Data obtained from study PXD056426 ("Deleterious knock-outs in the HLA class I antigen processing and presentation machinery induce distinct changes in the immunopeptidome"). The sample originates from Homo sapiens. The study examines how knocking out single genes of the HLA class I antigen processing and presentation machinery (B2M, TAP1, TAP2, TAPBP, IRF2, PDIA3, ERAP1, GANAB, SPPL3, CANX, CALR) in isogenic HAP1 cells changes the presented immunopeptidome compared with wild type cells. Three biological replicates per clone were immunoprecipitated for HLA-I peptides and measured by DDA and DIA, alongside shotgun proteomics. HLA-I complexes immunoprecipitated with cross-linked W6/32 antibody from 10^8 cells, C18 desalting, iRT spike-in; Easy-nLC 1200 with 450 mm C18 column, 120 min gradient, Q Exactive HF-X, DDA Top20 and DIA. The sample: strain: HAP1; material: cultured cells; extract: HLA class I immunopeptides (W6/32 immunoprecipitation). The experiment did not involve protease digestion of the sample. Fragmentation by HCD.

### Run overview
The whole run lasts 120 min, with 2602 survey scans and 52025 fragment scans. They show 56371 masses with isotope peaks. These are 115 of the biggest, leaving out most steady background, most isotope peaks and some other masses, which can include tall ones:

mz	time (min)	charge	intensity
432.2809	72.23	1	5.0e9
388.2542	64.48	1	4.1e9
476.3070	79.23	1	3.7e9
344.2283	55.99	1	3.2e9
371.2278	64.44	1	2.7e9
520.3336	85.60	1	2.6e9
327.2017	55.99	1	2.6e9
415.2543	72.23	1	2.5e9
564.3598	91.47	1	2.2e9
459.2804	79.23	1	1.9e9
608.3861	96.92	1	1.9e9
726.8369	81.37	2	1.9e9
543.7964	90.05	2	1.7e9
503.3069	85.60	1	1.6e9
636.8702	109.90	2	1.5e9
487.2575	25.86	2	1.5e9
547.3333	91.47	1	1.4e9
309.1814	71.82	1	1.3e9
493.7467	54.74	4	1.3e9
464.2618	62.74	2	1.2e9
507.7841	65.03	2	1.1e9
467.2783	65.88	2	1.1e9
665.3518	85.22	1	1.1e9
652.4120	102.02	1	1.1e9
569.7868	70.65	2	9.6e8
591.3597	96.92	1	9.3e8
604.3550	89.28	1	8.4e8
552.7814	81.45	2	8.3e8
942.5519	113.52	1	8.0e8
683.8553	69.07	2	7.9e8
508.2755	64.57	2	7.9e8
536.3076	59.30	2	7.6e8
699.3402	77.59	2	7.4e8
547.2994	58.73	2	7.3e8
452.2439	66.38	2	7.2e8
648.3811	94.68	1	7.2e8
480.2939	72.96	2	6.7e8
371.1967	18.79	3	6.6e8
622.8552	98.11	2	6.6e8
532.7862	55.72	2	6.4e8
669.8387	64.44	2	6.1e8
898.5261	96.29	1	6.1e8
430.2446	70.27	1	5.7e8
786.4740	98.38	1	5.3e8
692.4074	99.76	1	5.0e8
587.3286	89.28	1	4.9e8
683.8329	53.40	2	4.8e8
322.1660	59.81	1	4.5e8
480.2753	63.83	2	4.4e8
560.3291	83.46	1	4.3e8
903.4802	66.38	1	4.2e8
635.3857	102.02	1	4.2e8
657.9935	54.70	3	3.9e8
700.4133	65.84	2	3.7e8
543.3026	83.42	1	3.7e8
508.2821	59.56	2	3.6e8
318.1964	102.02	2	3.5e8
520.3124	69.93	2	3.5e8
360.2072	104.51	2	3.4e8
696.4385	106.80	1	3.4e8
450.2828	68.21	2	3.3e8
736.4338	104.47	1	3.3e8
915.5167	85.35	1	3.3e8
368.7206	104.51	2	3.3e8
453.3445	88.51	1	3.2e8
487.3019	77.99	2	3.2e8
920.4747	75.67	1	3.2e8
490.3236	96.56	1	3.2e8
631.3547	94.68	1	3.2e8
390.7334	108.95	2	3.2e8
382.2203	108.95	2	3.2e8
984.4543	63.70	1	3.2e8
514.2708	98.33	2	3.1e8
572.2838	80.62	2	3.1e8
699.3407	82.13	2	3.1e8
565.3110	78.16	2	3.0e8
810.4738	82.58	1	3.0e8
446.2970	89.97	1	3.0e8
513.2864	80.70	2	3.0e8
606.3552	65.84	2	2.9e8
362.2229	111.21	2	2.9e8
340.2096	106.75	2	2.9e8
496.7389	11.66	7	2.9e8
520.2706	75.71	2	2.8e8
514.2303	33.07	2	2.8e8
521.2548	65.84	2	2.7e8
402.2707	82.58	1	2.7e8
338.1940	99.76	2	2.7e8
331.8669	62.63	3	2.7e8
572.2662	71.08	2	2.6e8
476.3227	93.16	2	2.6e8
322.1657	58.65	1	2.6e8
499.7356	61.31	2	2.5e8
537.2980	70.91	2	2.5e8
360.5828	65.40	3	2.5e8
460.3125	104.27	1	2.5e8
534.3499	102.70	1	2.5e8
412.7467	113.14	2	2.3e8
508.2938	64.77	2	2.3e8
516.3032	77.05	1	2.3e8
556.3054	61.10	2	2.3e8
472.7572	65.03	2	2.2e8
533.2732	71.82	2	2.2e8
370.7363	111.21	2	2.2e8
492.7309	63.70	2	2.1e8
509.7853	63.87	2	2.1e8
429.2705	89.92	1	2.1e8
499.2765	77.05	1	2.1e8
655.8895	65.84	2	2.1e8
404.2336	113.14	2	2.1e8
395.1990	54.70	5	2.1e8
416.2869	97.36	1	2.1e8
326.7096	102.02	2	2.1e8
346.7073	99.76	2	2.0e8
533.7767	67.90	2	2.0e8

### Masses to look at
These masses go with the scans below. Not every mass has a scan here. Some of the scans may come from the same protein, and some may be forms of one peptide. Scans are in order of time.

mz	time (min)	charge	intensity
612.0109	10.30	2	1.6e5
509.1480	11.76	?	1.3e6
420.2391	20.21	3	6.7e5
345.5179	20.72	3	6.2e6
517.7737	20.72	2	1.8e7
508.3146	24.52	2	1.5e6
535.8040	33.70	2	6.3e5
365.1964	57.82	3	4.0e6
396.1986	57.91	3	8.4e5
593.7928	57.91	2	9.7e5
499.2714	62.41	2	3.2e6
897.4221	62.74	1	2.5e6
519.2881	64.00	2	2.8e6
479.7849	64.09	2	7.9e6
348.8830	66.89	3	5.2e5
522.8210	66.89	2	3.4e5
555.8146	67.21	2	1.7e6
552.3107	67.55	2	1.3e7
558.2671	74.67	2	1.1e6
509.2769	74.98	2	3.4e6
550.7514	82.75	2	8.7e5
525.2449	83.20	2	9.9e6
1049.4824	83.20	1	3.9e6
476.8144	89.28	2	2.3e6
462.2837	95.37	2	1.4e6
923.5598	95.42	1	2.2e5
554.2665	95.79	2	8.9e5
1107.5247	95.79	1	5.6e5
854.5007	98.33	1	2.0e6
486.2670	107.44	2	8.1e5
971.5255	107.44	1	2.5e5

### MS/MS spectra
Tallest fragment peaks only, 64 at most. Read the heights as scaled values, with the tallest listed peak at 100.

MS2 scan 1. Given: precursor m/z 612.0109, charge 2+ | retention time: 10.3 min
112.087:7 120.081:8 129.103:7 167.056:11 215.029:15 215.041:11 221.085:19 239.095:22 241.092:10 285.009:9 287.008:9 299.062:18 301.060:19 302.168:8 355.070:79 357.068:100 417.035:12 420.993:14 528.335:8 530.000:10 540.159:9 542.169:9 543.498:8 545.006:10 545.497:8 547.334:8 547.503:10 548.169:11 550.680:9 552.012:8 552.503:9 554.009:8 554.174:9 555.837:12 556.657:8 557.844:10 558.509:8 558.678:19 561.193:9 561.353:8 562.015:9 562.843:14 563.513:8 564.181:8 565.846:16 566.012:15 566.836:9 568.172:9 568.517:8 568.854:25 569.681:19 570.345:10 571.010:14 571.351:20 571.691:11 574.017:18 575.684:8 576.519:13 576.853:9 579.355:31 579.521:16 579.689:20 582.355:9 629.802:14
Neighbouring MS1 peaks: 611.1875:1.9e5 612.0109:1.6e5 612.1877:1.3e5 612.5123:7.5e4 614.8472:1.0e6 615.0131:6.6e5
Candidate sequences: not identified

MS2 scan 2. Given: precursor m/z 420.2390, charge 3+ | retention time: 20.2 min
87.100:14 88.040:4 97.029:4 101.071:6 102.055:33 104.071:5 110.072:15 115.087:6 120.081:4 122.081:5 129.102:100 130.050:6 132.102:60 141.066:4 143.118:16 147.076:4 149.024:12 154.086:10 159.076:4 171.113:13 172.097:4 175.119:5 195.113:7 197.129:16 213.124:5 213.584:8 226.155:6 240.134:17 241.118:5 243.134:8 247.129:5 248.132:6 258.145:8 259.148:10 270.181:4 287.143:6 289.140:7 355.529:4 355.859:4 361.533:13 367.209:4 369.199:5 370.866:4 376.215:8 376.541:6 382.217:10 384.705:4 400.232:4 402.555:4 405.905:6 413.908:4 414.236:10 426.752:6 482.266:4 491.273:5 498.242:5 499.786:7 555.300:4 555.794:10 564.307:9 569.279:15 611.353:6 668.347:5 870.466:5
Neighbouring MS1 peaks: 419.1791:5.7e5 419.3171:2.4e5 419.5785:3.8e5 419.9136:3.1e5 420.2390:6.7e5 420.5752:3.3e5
Candidate sequences:
1. KEKQLKNEEL - probable, 90%
Protein: Probable helicase senataxin (SETX, Q7Z333)
Assigned peaks: y1 +L = 132.10; b2 +KE = 258.15; b8++ = 499.79; b9++ +E = 564.31; y2-H2O = 243.13; b2-H2O = 240.13; b2-NH3 = 241.12; b7-NH3++ = 426.75; b8-NH3++ = 491.27; b9-H2O++ = 555.30; b9-NH3++ = 555.79; parent-H2O+++ = 414.24; Q immonium = 101.07; E immonium = 102.06

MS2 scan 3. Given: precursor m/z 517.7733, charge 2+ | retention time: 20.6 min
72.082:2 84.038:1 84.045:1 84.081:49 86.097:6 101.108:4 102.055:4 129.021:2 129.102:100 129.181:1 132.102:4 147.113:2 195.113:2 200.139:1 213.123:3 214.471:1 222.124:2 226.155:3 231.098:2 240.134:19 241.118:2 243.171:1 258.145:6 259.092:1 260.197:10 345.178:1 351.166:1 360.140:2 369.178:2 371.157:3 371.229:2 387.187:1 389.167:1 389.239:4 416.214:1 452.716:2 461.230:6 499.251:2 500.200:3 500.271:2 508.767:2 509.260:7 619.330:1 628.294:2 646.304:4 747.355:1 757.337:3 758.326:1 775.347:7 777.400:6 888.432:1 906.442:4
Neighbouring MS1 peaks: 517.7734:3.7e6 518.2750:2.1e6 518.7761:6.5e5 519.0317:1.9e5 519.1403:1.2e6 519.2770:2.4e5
Candidate sequences:
1. KESATEEKL - confident, 99%
Protein: Dynactin subunit 2 (DCTN2, Q13561)
Assigned peaks: y1 +L = 132.10; y2 +K = 260.20; y3 +E = 389.24; y5 +TE = 619.33; y7 +SA = 777.40; y8 +E = 906.44; b2 +KE = 258.15; b3 +S = 345.18; b4 +A = 416.21; b6 +TE = 646.30; b7 +E = 775.35; y2-NH3 = 243.17; y3-H2O = 371.23; y4-H2O = 500.27; y8-H2O = 888.43; b2-H2O = 240.13; b2-NH3 = 241.12; b5-H2O = 499.25; b6-H2O = 628.29; b7-H2O = 757.34; b7-NH3 = 758.33; a1 = 101.11; a7 = 747.36; parent-H2O++ = 508.77; parent-NH3++ = 509.26; internal TEE = 360.14; internal EEK-H2O = 369.18; internal EEK = 387.19; internal ESAT = 389.17; E-H2O immonium = 84.05; K-NH3 immonium = 84.08; L/I immonium = 86.10; E immonium = 102.06

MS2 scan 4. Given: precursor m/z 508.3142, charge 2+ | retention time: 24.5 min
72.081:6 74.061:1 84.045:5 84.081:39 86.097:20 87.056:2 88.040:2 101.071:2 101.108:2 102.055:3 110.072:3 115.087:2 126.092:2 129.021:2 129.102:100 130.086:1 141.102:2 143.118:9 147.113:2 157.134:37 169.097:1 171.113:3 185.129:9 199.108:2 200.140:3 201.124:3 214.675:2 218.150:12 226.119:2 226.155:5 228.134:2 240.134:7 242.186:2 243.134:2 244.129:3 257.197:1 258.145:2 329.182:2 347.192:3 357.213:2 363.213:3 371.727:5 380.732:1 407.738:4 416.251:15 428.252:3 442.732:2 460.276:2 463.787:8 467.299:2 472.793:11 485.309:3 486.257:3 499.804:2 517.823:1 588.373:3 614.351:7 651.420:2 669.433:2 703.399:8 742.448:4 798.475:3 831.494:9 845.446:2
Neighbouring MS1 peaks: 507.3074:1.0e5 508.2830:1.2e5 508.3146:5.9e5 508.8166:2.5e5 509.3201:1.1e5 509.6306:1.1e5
Candidate sequences:
1. ALKDKIEKA - possible, 60%
2. AIKDKIEKA - possible, 40%
Protein: Endoplasmin (HSP90B1, P14625) (or a close relative)
Assigned peaks, assuming the first: y2 +KA = 218.15; y3 +E = 347.19; y4 +I = 460.28; y5 +K = 588.37; y6 +D = 703.40; y7 +K = 831.49; y7++ = 416.25; y8++ +L = 472.79; b2 +AL = 185.13; b4 +KD = 428.25; b6 +KI = 669.43; b7 +E = 798.48; b8++ +K = 463.79; y2-H2O = 200.14; y2-NH3 = 201.12; y3-H2O = 329.18; y7-NH3++ = 407.74; b6-H2O = 651.42; a2 = 157.13; internal LKD = 357.21; internal LKDK = 485.31; internal DKIE = 486.26; E-H2O immonium = 84.05; K-NH3 immonium = 84.08; L/I immonium = 86.10; D immonium = 88.04; K immonium = 101.11; E immonium = 102.06

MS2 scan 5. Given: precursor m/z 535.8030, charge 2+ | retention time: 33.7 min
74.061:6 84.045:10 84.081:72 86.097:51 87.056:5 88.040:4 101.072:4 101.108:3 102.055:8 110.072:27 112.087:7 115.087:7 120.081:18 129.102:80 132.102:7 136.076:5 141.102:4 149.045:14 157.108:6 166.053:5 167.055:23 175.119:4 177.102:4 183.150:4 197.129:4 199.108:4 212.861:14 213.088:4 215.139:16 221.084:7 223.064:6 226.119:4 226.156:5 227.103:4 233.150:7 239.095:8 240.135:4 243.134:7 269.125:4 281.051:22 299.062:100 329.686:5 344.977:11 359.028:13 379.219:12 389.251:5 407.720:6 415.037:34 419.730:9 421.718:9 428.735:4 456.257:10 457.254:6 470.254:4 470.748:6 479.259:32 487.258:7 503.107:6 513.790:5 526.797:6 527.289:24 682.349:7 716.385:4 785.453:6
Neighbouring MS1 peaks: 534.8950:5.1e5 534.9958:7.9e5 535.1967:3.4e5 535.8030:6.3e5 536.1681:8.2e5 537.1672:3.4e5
Candidate sequences:
1. REVAPERTL - confident, 99%
Protein: Ras-associating and dilute domain-containing protein (RADIL, Q96JH8)
Assigned peaks: y1 +L = 132.10; y2 +T = 233.15; y3 +R = 389.25; y7 = 785.45; b4 = 456.26; b6 +PE = 682.35; b7++ +R = 419.73; b8++ +T = 470.25; y2-H2O = 215.14; b2-NH3 = 269.13; parent-H2O++ = 526.80; parent-NH3++ = 527.29; T immonium = 74.06; E-H2O immonium = 84.05; L/I immonium = 86.10; E immonium = 102.06; R-NH3 immonium = 112.09

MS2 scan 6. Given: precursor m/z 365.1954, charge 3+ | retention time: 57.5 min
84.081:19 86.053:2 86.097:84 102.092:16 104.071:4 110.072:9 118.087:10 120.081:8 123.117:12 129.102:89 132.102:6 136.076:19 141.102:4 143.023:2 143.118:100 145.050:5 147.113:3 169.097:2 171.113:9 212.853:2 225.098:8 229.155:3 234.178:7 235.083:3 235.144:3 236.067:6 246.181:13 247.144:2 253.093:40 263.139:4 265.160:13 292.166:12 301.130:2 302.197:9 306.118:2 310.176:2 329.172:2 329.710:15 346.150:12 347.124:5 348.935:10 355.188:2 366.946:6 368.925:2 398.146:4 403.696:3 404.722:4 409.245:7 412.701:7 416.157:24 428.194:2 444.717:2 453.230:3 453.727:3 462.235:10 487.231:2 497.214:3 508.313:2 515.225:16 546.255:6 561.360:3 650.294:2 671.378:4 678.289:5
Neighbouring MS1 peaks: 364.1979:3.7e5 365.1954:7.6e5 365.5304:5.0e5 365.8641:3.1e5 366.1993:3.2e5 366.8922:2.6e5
Candidate sequences:
1. DHYVYKVGI - probable, 85%
Assigned peaks: y1 +I = 132.10; b2 +DH = 253.09; b3 +Y = 416.16; b4 +V = 515.23; b5 +Y = 678.29; b6++ +K = 403.70; b7++ +V = 453.23; y2-H2O = 171.11; b2-H2O = 235.08; b3-H2O = 398.15; b4-H2O = 497.21; b7-NH3++ = 444.72; a2 = 225.10; a4 = 487.23; a5 = 650.29; K-NH3 immonium = 84.08; L/I immonium = 86.10; H immonium = 110.07; Y immonium = 136.08

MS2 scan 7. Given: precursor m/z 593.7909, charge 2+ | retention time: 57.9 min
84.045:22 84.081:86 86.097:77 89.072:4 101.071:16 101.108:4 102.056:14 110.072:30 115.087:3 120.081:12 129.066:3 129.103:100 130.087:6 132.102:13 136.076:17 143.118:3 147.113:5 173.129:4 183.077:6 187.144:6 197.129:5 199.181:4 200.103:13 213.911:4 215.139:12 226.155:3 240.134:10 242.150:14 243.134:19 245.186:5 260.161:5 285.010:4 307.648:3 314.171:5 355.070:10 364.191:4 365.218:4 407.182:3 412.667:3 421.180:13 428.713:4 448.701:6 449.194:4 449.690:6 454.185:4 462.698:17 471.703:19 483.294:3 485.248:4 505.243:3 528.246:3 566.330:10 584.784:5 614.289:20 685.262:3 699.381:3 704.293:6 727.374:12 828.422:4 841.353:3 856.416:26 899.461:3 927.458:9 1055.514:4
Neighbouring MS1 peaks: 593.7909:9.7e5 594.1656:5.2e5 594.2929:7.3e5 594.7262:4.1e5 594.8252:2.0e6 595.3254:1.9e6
Candidate sequences:
1. KEADEMHTLL - probable, 90%
Protein: Kinectin (KTN1, Q86UP2)
Assigned peaks: y1 +L = 132.10; y2 +L = 245.19; y4 +HT = 483.29; b6 = 704.29; b7 +H = 841.35; b7++ = 421.18; b8++ +T = 471.70; b9++ +L = 528.25; b2-H2O = 240.13; b7-NH3++ = 412.67; b8-H2O++ = 462.70; a1 = 101.11; parent-H2O++ = 584.78; E-H2O immonium = 84.05; K-NH3 immonium = 84.08; L/I immonium = 86.10; E immonium = 102.06; H immonium = 110.07

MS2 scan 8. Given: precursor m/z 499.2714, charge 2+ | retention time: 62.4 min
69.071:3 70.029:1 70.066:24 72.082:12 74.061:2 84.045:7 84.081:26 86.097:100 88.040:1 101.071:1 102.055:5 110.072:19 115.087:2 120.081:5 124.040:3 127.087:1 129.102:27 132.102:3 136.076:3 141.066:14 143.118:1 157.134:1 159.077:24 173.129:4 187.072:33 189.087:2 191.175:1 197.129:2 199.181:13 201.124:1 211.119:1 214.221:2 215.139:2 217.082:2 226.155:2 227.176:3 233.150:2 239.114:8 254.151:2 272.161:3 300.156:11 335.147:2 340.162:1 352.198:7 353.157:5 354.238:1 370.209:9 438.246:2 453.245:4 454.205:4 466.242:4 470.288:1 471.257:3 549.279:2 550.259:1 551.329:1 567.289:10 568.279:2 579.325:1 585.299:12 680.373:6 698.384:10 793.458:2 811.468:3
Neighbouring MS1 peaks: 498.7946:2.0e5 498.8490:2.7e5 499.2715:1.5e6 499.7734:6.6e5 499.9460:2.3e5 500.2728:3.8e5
Candidate sequences:
1. GEIINTHTL - confident, 99%
Protein: Ras GTPase-activating-like protein IQGAP1 (IQGAP1, P46940)
Assigned peaks: y1 +L = 132.10; y2 +T = 233.15; y3 +H = 370.21; y4 +T = 471.26; y5 +N = 585.30; y6 +I = 698.38; y7 +I = 811.47; b2 +GE = 187.07; b3 +I = 300.16; y2-H2O = 215.14; y3-H2O = 352.20; y4-H2O = 453.25; y5-H2O = 567.29; y6-H2O = 680.37; y7-H2O = 793.46; a2 = 159.08; a3 = 272.16; internal II-CO = 199.18; internal TH-CO = 211.12; internal II = 227.18; internal TH = 239.11; internal NTH-H2O = 335.15; internal THT = 340.16; internal NTH = 353.16; internal NTHT = 454.21; internal INTH = 466.24; T immonium = 74.06; E-H2O immonium = 84.05; L/I immonium = 86.10; E immonium = 102.06; H immonium = 110.07

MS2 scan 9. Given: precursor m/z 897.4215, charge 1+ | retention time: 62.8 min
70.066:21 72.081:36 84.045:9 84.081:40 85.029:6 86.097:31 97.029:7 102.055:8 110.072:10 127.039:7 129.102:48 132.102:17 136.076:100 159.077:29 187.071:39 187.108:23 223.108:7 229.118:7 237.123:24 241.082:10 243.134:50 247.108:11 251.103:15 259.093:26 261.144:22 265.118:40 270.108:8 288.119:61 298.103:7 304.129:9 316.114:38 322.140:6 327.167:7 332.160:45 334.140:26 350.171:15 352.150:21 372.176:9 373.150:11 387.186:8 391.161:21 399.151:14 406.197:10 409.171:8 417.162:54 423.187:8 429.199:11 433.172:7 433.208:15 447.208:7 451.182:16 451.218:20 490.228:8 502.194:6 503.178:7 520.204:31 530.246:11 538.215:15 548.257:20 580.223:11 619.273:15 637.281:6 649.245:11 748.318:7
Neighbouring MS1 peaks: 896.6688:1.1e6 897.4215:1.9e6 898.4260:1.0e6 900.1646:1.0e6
Candidate sequences:
1. VSYTGEEL - confident, 99%
Protein: Bromodomain-containing protein 8 (BRD8, Q9H0E9)
Assigned peaks: y1 +L = 132.10; y2 +E = 261.14; y4 +GE = 447.21; y5 +T = 548.26; b2 +VS = 187.11; b3 +Y = 350.17; b4 +T = 451.22; b6 +GE = 637.28; y2-H2O = 243.13; y3-H2O = 372.18; y4-H2O = 429.20; y5-H2O = 530.25; b4-H2O = 433.21; b5-H2O = 490.23; b6-H2O = 619.27; b7-H2O = 748.32; internal TGE-H2O = 270.11; internal TGE = 288.12; internal GEE-H2O = 298.10; internal YTG-H2O = 304.13; internal GEE = 316.11; internal YTG = 322.14; internal SYT-H2O = 334.14; internal SYT = 352.15; internal SYTG = 409.17; internal TGEE = 417.16; internal YTGE = 451.18; V immonium = 72.08; E-H2O immonium = 84.05; L/I immonium = 86.10; E immonium = 102.06; Y immonium = 136.08

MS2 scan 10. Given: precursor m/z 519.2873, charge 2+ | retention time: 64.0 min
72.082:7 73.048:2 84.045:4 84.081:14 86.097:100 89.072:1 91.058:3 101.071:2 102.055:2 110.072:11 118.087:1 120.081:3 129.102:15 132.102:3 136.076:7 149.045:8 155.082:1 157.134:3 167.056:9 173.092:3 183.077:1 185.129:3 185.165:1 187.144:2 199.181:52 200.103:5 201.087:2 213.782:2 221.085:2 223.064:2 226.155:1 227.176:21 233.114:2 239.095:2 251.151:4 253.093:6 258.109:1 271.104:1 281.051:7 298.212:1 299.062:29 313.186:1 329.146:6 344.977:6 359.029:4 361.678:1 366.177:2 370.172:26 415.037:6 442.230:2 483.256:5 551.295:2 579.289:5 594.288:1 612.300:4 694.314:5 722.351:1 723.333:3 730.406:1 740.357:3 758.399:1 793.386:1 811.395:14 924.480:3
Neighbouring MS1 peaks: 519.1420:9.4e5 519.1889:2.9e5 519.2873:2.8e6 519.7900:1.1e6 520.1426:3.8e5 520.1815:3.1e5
Candidate sequences:
1. ILAQEIHDV - confident, 99%
Protein: Centrosomal protein of 170 kDa protein B (CEP170B, Q9Y4F5)
Assigned peaks: y1 +V = 118.09; y2 +D = 233.11; y3 +H = 370.17; y4 +I = 483.26; y5 +E = 612.30; y6 +Q = 740.36; y7 +A = 811.40; y8 +L = 924.48; b2 +IL = 227.18; b3 +A = 298.21; y5-H2O = 594.29; y6-H2O = 722.35; y6-NH3 = 723.33; y6-H2O++ = 361.68; y7-H2O = 793.39; a2 = 199.18; internal LA-CO = 157.13; internal LA = 185.13; internal AQ = 200.10; internal IH = 251.15; internal HD = 253.09; internal QE = 258.11; internal LAQ = 313.19; internal AQE = 329.15; internal IHD = 366.18; internal LAQE = 442.23; V immonium = 72.08; E-H2O immonium = 84.05; L/I immonium = 86.10; Q immonium = 101.07; E immonium = 102.06; H immonium = 110.07

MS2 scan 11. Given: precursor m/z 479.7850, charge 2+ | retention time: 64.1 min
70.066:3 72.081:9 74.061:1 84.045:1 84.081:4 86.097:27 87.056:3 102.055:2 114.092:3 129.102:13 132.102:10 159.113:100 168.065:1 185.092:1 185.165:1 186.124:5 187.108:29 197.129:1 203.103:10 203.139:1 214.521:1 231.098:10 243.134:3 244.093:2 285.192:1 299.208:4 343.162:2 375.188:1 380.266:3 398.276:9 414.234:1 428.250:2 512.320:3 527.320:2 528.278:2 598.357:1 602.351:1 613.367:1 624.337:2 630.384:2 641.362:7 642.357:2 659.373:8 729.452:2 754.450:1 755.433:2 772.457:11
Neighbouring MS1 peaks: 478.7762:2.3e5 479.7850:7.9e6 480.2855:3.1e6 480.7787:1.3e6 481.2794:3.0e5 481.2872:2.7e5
Candidate sequences:
1. SVLGKVNEI - confident, 99%
Protein: Dynactin subunit 2 (DCTN2, Q13561)
Assigned peaks: y1 +I = 132.10; y3 +NE = 375.19; y5 +KV = 602.35; y6 +G = 659.37; y7 +L = 772.46; b2 +SV = 187.11; b8++ = 414.23; y1-H2O = 114.09; y2-H2O = 243.13; y6-H2O = 641.36; y7-H2O = 754.45; y7-NH3 = 755.43; a2 = 159.11; internal GK = 186.12; internal NE = 244.09; internal GKV = 285.19; internal LGK = 299.21; internal VNE = 343.16; internal VLGK = 398.28; V immonium = 72.08; E-H2O immonium = 84.05; K-NH3 immonium = 84.08; L/I immonium = 86.10; N immonium = 87.06; E immonium = 102.06

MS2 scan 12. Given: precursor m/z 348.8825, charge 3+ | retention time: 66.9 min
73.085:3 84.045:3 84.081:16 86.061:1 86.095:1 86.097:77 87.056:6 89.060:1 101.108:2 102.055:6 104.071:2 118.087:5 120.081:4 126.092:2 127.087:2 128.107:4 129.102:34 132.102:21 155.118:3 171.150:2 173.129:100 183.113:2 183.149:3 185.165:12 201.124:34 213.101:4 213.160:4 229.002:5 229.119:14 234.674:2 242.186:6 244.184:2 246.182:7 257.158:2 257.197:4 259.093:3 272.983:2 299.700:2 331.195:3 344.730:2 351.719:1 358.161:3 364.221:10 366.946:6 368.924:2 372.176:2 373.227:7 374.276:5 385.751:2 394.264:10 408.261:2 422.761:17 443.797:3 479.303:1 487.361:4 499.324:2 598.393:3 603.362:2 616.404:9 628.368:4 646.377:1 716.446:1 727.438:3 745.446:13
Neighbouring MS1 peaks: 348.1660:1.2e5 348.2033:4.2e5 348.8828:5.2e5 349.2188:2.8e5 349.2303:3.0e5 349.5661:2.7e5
Candidate sequences:
1. SLVEELKKV - confident, 99%
Protein: Kinectin (KTN1, Q86UP2)
Assigned peaks: y1 +V = 118.09; y2 +K = 246.18; y3 +K = 374.28; y4 +L = 487.36; y4++ = 244.18; y5 +E = 616.40; y6 +E = 745.45; y6++ = 373.23; y7++ +V = 422.76; y8++ +L = 479.30; b2 +SL = 201.12; y5-H2O = 598.39; y5-H2O++ = 299.70; y6-H2O = 727.44; y6-H2O++ = 364.22; b2-H2O = 183.11; a2 = 173.13; internal LV-CO = 185.17; internal LV = 213.16; internal VE = 229.12; internal LK = 242.19; internal KK = 257.20; internal EE = 259.09; internal VEE = 358.16; internal EEL = 372.18; internal ELKK = 499.32; E-H2O immonium = 84.05; K-NH3 immonium = 84.08; L/I immonium = 86.10; K immonium = 101.11; E immonium = 102.06

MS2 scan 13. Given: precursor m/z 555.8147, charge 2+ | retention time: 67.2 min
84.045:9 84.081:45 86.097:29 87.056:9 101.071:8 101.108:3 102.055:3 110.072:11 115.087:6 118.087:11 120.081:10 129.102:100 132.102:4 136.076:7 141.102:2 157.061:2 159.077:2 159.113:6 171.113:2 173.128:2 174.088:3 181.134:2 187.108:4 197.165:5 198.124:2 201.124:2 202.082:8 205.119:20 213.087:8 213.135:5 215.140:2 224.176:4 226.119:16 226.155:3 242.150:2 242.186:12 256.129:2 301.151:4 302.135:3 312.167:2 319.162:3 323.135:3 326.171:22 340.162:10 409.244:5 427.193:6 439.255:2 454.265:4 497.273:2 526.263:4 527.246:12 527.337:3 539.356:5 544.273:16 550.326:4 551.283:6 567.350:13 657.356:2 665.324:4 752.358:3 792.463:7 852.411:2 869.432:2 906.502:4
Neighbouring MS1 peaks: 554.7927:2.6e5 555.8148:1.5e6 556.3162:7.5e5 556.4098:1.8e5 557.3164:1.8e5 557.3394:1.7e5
Candidate sequences:
1. KLPDLPQNSV - confident, 99%
Protein: Protein TALPID3 (KIAA0586, Q9BVV6)
Assigned peaks: y1 +V = 118.09; y2 +S = 205.12; y3 +N = 319.16; y5 +PQ = 544.27; y6 +L = 657.36; y8 +PD = 869.43; b2 +KL = 242.19; b4 +PD = 454.27; b5 +L = 567.35; b7 +PQ = 792.46; b8 +N = 906.50; b9++ +S = 497.27; y2-H2O = 187.11; y3-H2O = 301.15; y3-NH3 = 302.14; y5-H2O = 526.26; y5-NH3 = 527.25; y8-NH3 = 852.41; b2-H2O = 224.18; b5-NH3 = 550.33; a1 = 101.11; a5 = 539.36; internal LPD = 326.17; internal PQN = 340.16; internal PQNS = 427.19; internal LPDL = 439.26; internal PDLPQ = 551.28; internal PDLPQN = 665.32; Q-NH3 immonium = 84.05; K-NH3 immonium = 84.08; L/I immonium = 86.10; N immonium = 87.06; Q immonium = 101.07

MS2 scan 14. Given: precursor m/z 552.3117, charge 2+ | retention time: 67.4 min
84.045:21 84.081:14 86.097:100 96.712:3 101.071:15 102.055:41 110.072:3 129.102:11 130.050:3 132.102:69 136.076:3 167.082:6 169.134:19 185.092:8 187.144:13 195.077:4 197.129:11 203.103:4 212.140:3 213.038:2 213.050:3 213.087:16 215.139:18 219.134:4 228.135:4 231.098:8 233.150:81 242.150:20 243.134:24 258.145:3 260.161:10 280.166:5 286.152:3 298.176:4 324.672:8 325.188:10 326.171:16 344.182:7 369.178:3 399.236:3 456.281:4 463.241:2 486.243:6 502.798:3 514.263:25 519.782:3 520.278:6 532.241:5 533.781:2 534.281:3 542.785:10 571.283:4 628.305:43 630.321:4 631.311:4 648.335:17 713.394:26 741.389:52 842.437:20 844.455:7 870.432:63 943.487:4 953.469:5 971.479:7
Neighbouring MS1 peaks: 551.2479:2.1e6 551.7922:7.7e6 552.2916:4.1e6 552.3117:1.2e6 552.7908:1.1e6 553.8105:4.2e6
Candidate sequences:
1. KEYVQPVQL - confident, 99%
Protein: Son of sevenless homolog 2 (SOS2, Q07890)
Assigned peaks: y1 +L = 132.10; y2 +Q = 260.16; y4 +PV = 456.28; b2 +KE = 258.15; b4 +YV = 520.28; b5 +Q = 648.34; b5++ = 324.67; b7 +PV = 844.46; y2-H2O = 242.15; y2-NH3 = 243.13; b5-H2O = 630.32; b5-NH3 = 631.31; internal VQP = 325.19; E-H2O immonium = 84.05; K-NH3 immonium = 84.08; L/I immonium = 86.10; Q immonium = 101.07; E immonium = 102.06; Y immonium = 136.08

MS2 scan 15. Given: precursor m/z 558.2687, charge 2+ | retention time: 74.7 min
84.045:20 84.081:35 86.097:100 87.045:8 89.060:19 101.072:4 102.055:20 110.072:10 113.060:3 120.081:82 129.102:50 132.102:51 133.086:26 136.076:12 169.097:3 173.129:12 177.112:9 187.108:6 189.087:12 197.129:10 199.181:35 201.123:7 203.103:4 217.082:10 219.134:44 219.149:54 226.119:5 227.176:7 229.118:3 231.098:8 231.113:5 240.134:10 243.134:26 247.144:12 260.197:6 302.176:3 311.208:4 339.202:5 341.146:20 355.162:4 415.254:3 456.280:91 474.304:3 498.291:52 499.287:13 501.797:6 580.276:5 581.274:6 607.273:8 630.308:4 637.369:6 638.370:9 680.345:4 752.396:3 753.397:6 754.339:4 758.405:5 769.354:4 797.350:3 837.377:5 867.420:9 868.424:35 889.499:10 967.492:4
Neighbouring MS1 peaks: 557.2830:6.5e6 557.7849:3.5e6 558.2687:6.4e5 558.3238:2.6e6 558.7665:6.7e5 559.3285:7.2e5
Candidate sequences:
1. KEDAYFTEI - probable, 90%
Protein: Histone-lysine N-methyltransferase MECOM (MECOM, Q03112)
Assigned peaks: y1 +I = 132.10; b5 = 607.27; b6 +F = 754.34; y2-H2O = 243.13; b2-H2O = 240.13; b3-H2O = 355.16; b7-H2O = 837.38; E-H2O immonium = 84.05; K-NH3 immonium = 84.08; L/I immonium = 86.10; E immonium = 102.06; F immonium = 120.08; Y immonium = 136.08

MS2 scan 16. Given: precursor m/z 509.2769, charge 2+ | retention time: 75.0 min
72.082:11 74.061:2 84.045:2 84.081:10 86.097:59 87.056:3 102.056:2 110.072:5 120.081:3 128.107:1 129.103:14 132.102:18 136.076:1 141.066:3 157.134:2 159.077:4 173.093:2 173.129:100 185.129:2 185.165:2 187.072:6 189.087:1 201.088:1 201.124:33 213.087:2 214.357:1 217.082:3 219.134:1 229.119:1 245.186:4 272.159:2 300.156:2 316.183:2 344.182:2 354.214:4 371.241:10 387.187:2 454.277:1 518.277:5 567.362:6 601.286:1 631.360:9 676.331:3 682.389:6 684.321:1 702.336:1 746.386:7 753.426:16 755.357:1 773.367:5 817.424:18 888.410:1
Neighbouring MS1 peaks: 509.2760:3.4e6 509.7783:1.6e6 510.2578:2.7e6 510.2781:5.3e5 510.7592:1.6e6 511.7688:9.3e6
Candidate sequences:
1. KEDIDTALL - probable, 90%
Protein: Transforming growth factor-beta receptor-associated protein 1 (TGFBRAP1, Q8WUH2)
Assigned peaks: y1 +L = 132.10; y2 +L = 245.19; b5 = 601.29; b6 +T = 702.34; b7 +A = 773.37; b7++ = 387.19; b6-H2O = 684.32; b7-H2O = 755.36; T immonium = 74.06; E-H2O immonium = 84.05; K-NH3 immonium = 84.08; L/I immonium = 86.10; E immonium = 102.06
Probably mixed in: SLADLM(+15.99)PRV/2 at m/z 509.27, with b2 = 201.12; b3 = 272.16; y3 = 371.24; y4 = 518.28; y5 = 631.36; y6 = 746.39; y7 = 817.42

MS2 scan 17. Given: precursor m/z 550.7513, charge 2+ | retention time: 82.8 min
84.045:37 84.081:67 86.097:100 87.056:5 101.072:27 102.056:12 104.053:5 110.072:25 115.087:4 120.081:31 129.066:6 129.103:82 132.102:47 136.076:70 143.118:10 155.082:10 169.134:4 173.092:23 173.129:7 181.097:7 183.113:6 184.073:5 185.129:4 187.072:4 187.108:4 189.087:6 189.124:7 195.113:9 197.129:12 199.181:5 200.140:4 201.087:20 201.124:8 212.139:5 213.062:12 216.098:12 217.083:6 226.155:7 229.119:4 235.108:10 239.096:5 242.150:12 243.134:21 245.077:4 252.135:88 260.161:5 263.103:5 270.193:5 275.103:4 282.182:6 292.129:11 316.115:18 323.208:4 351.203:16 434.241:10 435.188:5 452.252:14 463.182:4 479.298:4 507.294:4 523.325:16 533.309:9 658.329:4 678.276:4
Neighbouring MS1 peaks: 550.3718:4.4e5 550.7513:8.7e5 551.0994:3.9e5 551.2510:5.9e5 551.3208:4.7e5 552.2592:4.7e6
Candidate sequences:
1. AEDFSQYQL - confident, 99%
Protein: Protein TALPID3 (KIAA0586, Q9BVV6)
Assigned peaks: y1 +L = 132.10; y2 +Q = 260.16; b2 +AE = 201.09; b3 +D = 316.12; b4 +F = 463.18; b6 +SQ = 678.28; y2-H2O = 242.15; y2-NH3 = 243.13; a2 = 173.09; a4 = 435.19; E-H2O immonium = 84.05; L/I immonium = 86.10; Q immonium = 101.07; E immonium = 102.06; F immonium = 120.08; Y immonium = 136.08

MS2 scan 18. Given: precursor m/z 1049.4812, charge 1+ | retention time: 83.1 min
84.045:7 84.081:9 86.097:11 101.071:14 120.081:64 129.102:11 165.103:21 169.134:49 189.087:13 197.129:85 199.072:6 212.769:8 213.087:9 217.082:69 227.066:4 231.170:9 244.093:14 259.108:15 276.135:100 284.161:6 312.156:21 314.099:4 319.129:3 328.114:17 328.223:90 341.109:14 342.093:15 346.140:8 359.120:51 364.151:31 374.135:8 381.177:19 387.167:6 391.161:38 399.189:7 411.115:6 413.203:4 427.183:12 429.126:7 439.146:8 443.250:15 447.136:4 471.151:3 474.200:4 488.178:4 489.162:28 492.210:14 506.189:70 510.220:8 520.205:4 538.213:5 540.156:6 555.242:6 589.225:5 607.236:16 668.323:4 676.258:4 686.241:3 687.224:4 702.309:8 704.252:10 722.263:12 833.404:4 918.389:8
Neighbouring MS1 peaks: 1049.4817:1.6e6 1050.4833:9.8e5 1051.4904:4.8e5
Candidate sequences:
1. SEFQDDPVL - confident, 99%
Protein: Proline and serine-rich protein 3 (PROSER3, Q2NL68)
Assigned peaks: y2 +VL = 231.17; y3 +P = 328.22; y4 +D = 443.25; y7 +FQD = 833.40; b2 +SE = 217.08; b3 +F = 364.15; b4 +Q = 492.21; b5 +D = 607.24; b6 +D = 722.26; b8 +PV = 918.39; y6-H2O = 668.32; b4-H2O = 474.20; b5-H2O = 589.23; b6-H2O = 704.25; a2 = 189.09; internal DPV = 312.16; internal DDP = 328.11; internal QDD = 359.12; internal FQD = 391.16; internal DDPV = 427.18; internal FQDD = 506.19; internal EFQD = 520.21; E-H2O immonium = 84.05; L/I immonium = 86.10; Q immonium = 101.07; F immonium = 120.08

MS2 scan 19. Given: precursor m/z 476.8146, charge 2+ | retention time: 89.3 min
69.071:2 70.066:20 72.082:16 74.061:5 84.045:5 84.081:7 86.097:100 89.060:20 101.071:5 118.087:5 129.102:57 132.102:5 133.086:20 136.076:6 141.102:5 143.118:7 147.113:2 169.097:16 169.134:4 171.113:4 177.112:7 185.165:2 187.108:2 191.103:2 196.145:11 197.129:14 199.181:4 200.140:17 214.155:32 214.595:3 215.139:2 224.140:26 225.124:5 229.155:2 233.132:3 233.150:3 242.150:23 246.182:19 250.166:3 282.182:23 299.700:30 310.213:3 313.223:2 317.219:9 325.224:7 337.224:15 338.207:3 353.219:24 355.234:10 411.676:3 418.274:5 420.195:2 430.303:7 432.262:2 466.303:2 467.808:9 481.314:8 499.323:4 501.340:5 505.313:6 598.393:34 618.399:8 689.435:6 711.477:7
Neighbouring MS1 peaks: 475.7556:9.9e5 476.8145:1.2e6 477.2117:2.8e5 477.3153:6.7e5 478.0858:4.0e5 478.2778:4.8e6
Candidate sequences:
1. QLIPALAKV - confident, 99%
Protein: Protein phosphatase EYA1 (EYA1, Q99502) (or a close relative)
Assigned peaks: y1 +V = 118.09; y2 +K = 246.18; y3 +A = 317.22; y4 +L = 430.30; y5 +A = 501.34; y6 +P = 598.39; y6++ = 299.70; y7 +I = 711.48; b2 +QL = 242.15; b3 +I = 355.23; b8++ = 418.27; y2-NH3 = 229.16; b2-H2O = 224.14; b2-NH3 = 225.12; b3-H2O = 337.22; b3-NH3 = 338.21; b5-H2O = 505.31; b6-H2O = 618.40; b7-H2O = 689.44; a1 = 101.07; a2 = 214.16; parent-H2O++ = 467.81; internal PA-CO = 141.10; internal PA = 169.10; internal AK = 200.14; internal IPA = 282.18; internal LAK = 313.22; internal PALA = 353.22; internal PALAK = 481.31; P immonium = 70.07; V immonium = 72.08; Q-NH3 immonium = 84.05; K-NH3 immonium = 84.08; L/I immonium = 86.10

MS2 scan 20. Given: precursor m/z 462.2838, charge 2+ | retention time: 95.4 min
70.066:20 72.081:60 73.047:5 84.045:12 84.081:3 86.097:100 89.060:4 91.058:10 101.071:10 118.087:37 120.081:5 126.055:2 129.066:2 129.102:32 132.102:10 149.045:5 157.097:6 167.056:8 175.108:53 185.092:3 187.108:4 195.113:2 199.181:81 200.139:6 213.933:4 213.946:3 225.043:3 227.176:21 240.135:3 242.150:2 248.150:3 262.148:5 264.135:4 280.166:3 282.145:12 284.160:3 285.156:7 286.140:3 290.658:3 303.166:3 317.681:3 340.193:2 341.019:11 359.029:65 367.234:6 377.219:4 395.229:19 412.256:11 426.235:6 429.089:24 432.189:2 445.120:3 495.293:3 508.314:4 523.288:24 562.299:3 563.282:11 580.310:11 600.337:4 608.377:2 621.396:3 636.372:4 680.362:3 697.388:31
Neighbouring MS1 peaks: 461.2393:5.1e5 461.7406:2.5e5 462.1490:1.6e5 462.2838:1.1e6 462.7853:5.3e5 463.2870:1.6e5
Candidate sequences:
1. LIPPSLQGV - confident, 99%
Protein: Patatin-like phospholipase domain-containing protein 2 (PNPLA2, Q96AD5)
Assigned peaks: y1 +V = 118.09; y2 +G = 175.11; y3 +Q = 303.17; y6 +PSL = 600.34; y7 +P = 697.39; b2 +LI = 227.18; b5 +PPS = 508.31; b6 +L = 621.40; y2-H2O = 157.10; y3-H2O = 285.16; y3-NH3 = 286.14; y7-NH3 = 680.36; a2 = 199.18; internal PS = 185.09; internal PP = 195.11; internal LQ = 242.15; internal PPS-H2O = 264.14; internal PPS = 282.15; internal IPPS = 395.23; internal PSLQ = 426.24; internal PPSLQ = 523.29; internal PPSLQG = 580.31; P immonium = 70.07; V immonium = 72.08; Q-NH3 immonium = 84.05; L/I immonium = 86.10; Q immonium = 101.07

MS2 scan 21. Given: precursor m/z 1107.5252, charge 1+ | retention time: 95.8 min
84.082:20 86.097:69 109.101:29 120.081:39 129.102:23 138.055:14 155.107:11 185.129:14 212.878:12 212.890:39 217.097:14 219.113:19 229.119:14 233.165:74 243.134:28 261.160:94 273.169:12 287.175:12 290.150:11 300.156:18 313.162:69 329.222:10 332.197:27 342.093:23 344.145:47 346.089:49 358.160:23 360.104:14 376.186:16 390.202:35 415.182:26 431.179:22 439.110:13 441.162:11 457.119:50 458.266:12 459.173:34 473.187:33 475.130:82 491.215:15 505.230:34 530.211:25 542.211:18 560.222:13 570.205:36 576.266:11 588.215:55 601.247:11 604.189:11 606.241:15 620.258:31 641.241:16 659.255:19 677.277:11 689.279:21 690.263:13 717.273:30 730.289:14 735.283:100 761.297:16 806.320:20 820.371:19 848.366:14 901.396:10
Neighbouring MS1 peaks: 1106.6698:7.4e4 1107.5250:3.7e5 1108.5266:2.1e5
Candidate sequences:
1. FLEDDDIAAV - confident, 98%
Protein: Glutamine--fructose-6-phosphate aminotransferase [isomerizing] 2 (GFPT2, O94808)
Assigned peaks: b2 +FL = 261.16; b3 +E = 390.20; b4 +D = 505.23; b5 +D = 620.26; b6 +D = 735.28; b7 +I = 848.37; b6-H2O = 717.27; b8-H2O = 901.40; a2 = 233.17; a7 = 820.37; internal DIA = 300.16; internal EDD-H2O = 342.09; internal DDI = 344.15; internal DDD = 346.09; internal LED = 358.16; internal EDD = 360.10; internal DDIA = 415.18; internal DDDI = 459.17; internal LEDD = 473.19; internal EDDD = 475.13; L/I immonium = 86.10; F immonium = 120.08

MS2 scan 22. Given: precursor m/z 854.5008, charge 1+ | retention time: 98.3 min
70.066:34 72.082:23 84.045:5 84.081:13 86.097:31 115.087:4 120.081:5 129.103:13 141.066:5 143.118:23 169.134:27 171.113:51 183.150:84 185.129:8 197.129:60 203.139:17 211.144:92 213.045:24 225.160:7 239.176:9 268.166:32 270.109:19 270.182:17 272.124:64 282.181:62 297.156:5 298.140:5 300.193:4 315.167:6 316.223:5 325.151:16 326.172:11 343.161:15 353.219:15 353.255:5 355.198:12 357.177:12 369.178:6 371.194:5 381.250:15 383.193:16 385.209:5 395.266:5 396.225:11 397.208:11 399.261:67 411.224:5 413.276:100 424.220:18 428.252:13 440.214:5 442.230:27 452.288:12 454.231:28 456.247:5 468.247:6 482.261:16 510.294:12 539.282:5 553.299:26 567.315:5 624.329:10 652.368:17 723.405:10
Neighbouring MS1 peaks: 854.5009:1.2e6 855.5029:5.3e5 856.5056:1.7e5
Candidate sequences:
1. AVVGDPIAL - confident, 99%
Protein: Probable helicase with zinc finger domain (HELZ, P42694)
Assigned peaks: y2 +AL = 203.14; y3 +I = 316.22; y4 +P = 413.28; b2 +AV = 171.11; b3 +V = 270.18; b5 +GD = 442.23; b6 +P = 539.28; b7 +I = 652.37; b8 +A = 723.41; y2-H2O = 185.13; y4-H2O = 395.27; y5-H2O = 510.29; y6-H2O = 567.32; b5-H2O = 424.22; a2 = 143.12; internal GDP = 270.11; internal VGD = 272.12; internal PIA = 282.18; internal DPI = 326.17; internal VGDP = 369.18; internal VVGD = 371.19; internal GDPI = 383.19; internal DPIA = 397.21; P immonium = 70.07; V immonium = 72.08; L/I immonium = 86.10

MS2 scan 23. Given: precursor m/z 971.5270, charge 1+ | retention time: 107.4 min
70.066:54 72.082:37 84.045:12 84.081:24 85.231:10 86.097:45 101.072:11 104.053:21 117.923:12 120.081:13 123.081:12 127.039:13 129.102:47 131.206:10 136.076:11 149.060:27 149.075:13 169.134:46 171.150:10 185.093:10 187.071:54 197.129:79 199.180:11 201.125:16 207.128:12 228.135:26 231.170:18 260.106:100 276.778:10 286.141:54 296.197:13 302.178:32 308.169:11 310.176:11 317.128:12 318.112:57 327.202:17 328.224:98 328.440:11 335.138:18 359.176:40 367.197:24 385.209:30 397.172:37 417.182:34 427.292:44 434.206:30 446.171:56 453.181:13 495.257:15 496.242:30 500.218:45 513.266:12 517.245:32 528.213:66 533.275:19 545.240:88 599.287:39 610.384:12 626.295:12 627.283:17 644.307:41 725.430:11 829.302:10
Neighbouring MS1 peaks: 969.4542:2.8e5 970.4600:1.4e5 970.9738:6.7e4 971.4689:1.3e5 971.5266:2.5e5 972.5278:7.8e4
Candidate sequences:
1. GEMQVVPVL - confident, 99%
Protein: Exosome RNA helicase MTR4 (MTREX, P42285)
Assigned peaks: y2 +VL = 231.17; y3 +P = 328.22; y4 +V = 427.29; b2 +GE = 187.07; b3 +M = 318.11; b4 +Q = 446.17; b5 +V = 545.24; b6 +V = 644.31; b5-NH3 = 528.21; b6-H2O = 626.30; b6-NH3 = 627.28; a5 = 517.25; internal VVP = 296.20; internal QVV = 327.20; internal MQV = 359.18; P immonium = 70.07; V immonium = 72.08; E-H2O immonium = 84.05; L/I immonium = 86.10; Q immonium = 101.07; M immonium = 104.05

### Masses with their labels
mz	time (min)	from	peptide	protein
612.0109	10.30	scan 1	unknown	-
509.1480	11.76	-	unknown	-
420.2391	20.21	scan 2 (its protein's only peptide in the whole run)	KEKQLKNEEL	SETX (rests on one peptide)
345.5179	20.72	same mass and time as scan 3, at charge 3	KESATEEKL	DCTN2
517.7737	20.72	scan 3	KESATEEKL	DCTN2
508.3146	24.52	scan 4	ALKDKIEKA (I or L uncertain)	HSP90B1 (or a close relative)
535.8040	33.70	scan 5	REVAPERTL	RADIL
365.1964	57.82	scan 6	DHYVYKVGI	-
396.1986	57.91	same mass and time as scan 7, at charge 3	KEADEMHTLL	KTN1
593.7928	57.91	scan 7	KEADEMHTLL	KTN1
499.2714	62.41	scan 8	GEIINTHTL	IQGAP1
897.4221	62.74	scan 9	VSYTGEEL	BRD8
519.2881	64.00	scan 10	ILAQEIHDV	CEP170B
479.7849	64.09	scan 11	SVLGKVNEI	DCTN2
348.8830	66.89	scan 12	SLVEELKKV	KTN1
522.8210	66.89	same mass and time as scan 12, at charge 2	SLVEELKKV	KTN1
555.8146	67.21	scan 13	KLPDLPQNSV	KIAA0586
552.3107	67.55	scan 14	KEYVQPVQL	SOS2
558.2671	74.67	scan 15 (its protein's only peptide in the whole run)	KEDAYFTEI	MECOM (rests on one peptide)
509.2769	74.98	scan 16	KEDIDTALL	TGFBRAP1
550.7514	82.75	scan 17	AEDFSQYQL	KIAA0586
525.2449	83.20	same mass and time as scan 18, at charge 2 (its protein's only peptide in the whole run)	SEFQDDPVL	PROSER3 (rests on one peptide)
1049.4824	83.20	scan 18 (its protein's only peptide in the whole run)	SEFQDDPVL	PROSER3 (rests on one peptide)
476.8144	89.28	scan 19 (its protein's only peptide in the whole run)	QLIPALAKV	EYA1 (or a close relative) (rests on one peptide)
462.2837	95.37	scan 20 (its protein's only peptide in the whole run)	LIPPSLQGV	PNPLA2 (rests on one peptide)
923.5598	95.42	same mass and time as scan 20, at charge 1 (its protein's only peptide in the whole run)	LIPPSLQGV	PNPLA2 (rests on one peptide)
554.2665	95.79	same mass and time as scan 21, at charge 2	FLEDDDIAAV	GFPT2
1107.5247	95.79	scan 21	FLEDDDIAAV	GFPT2
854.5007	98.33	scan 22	AVVGDPIAL	HELZ
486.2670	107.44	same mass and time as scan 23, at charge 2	GEMQVVPVL	MTREX
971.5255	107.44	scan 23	GEMQVVPVL	MTREX

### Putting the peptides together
- Scans 3 and 11: 2 peptides of Dynactin subunit 2 (DCTN2, Q13561). These scans cover residues 125-133 and 285-293 of its 401 residues.
- Scans 7 and 12: 2 peptides of Kinectin (KTN1, Q86UP2). These scans cover residues 794-802 and 1123-1132 of its 1357 residues.
- Scans 13 and 17: 2 peptides of Protein TALPID3 (KIAA0586, Q9BVV6). These scans cover residues 448-457 and 1421-1429 of its 1533 residues.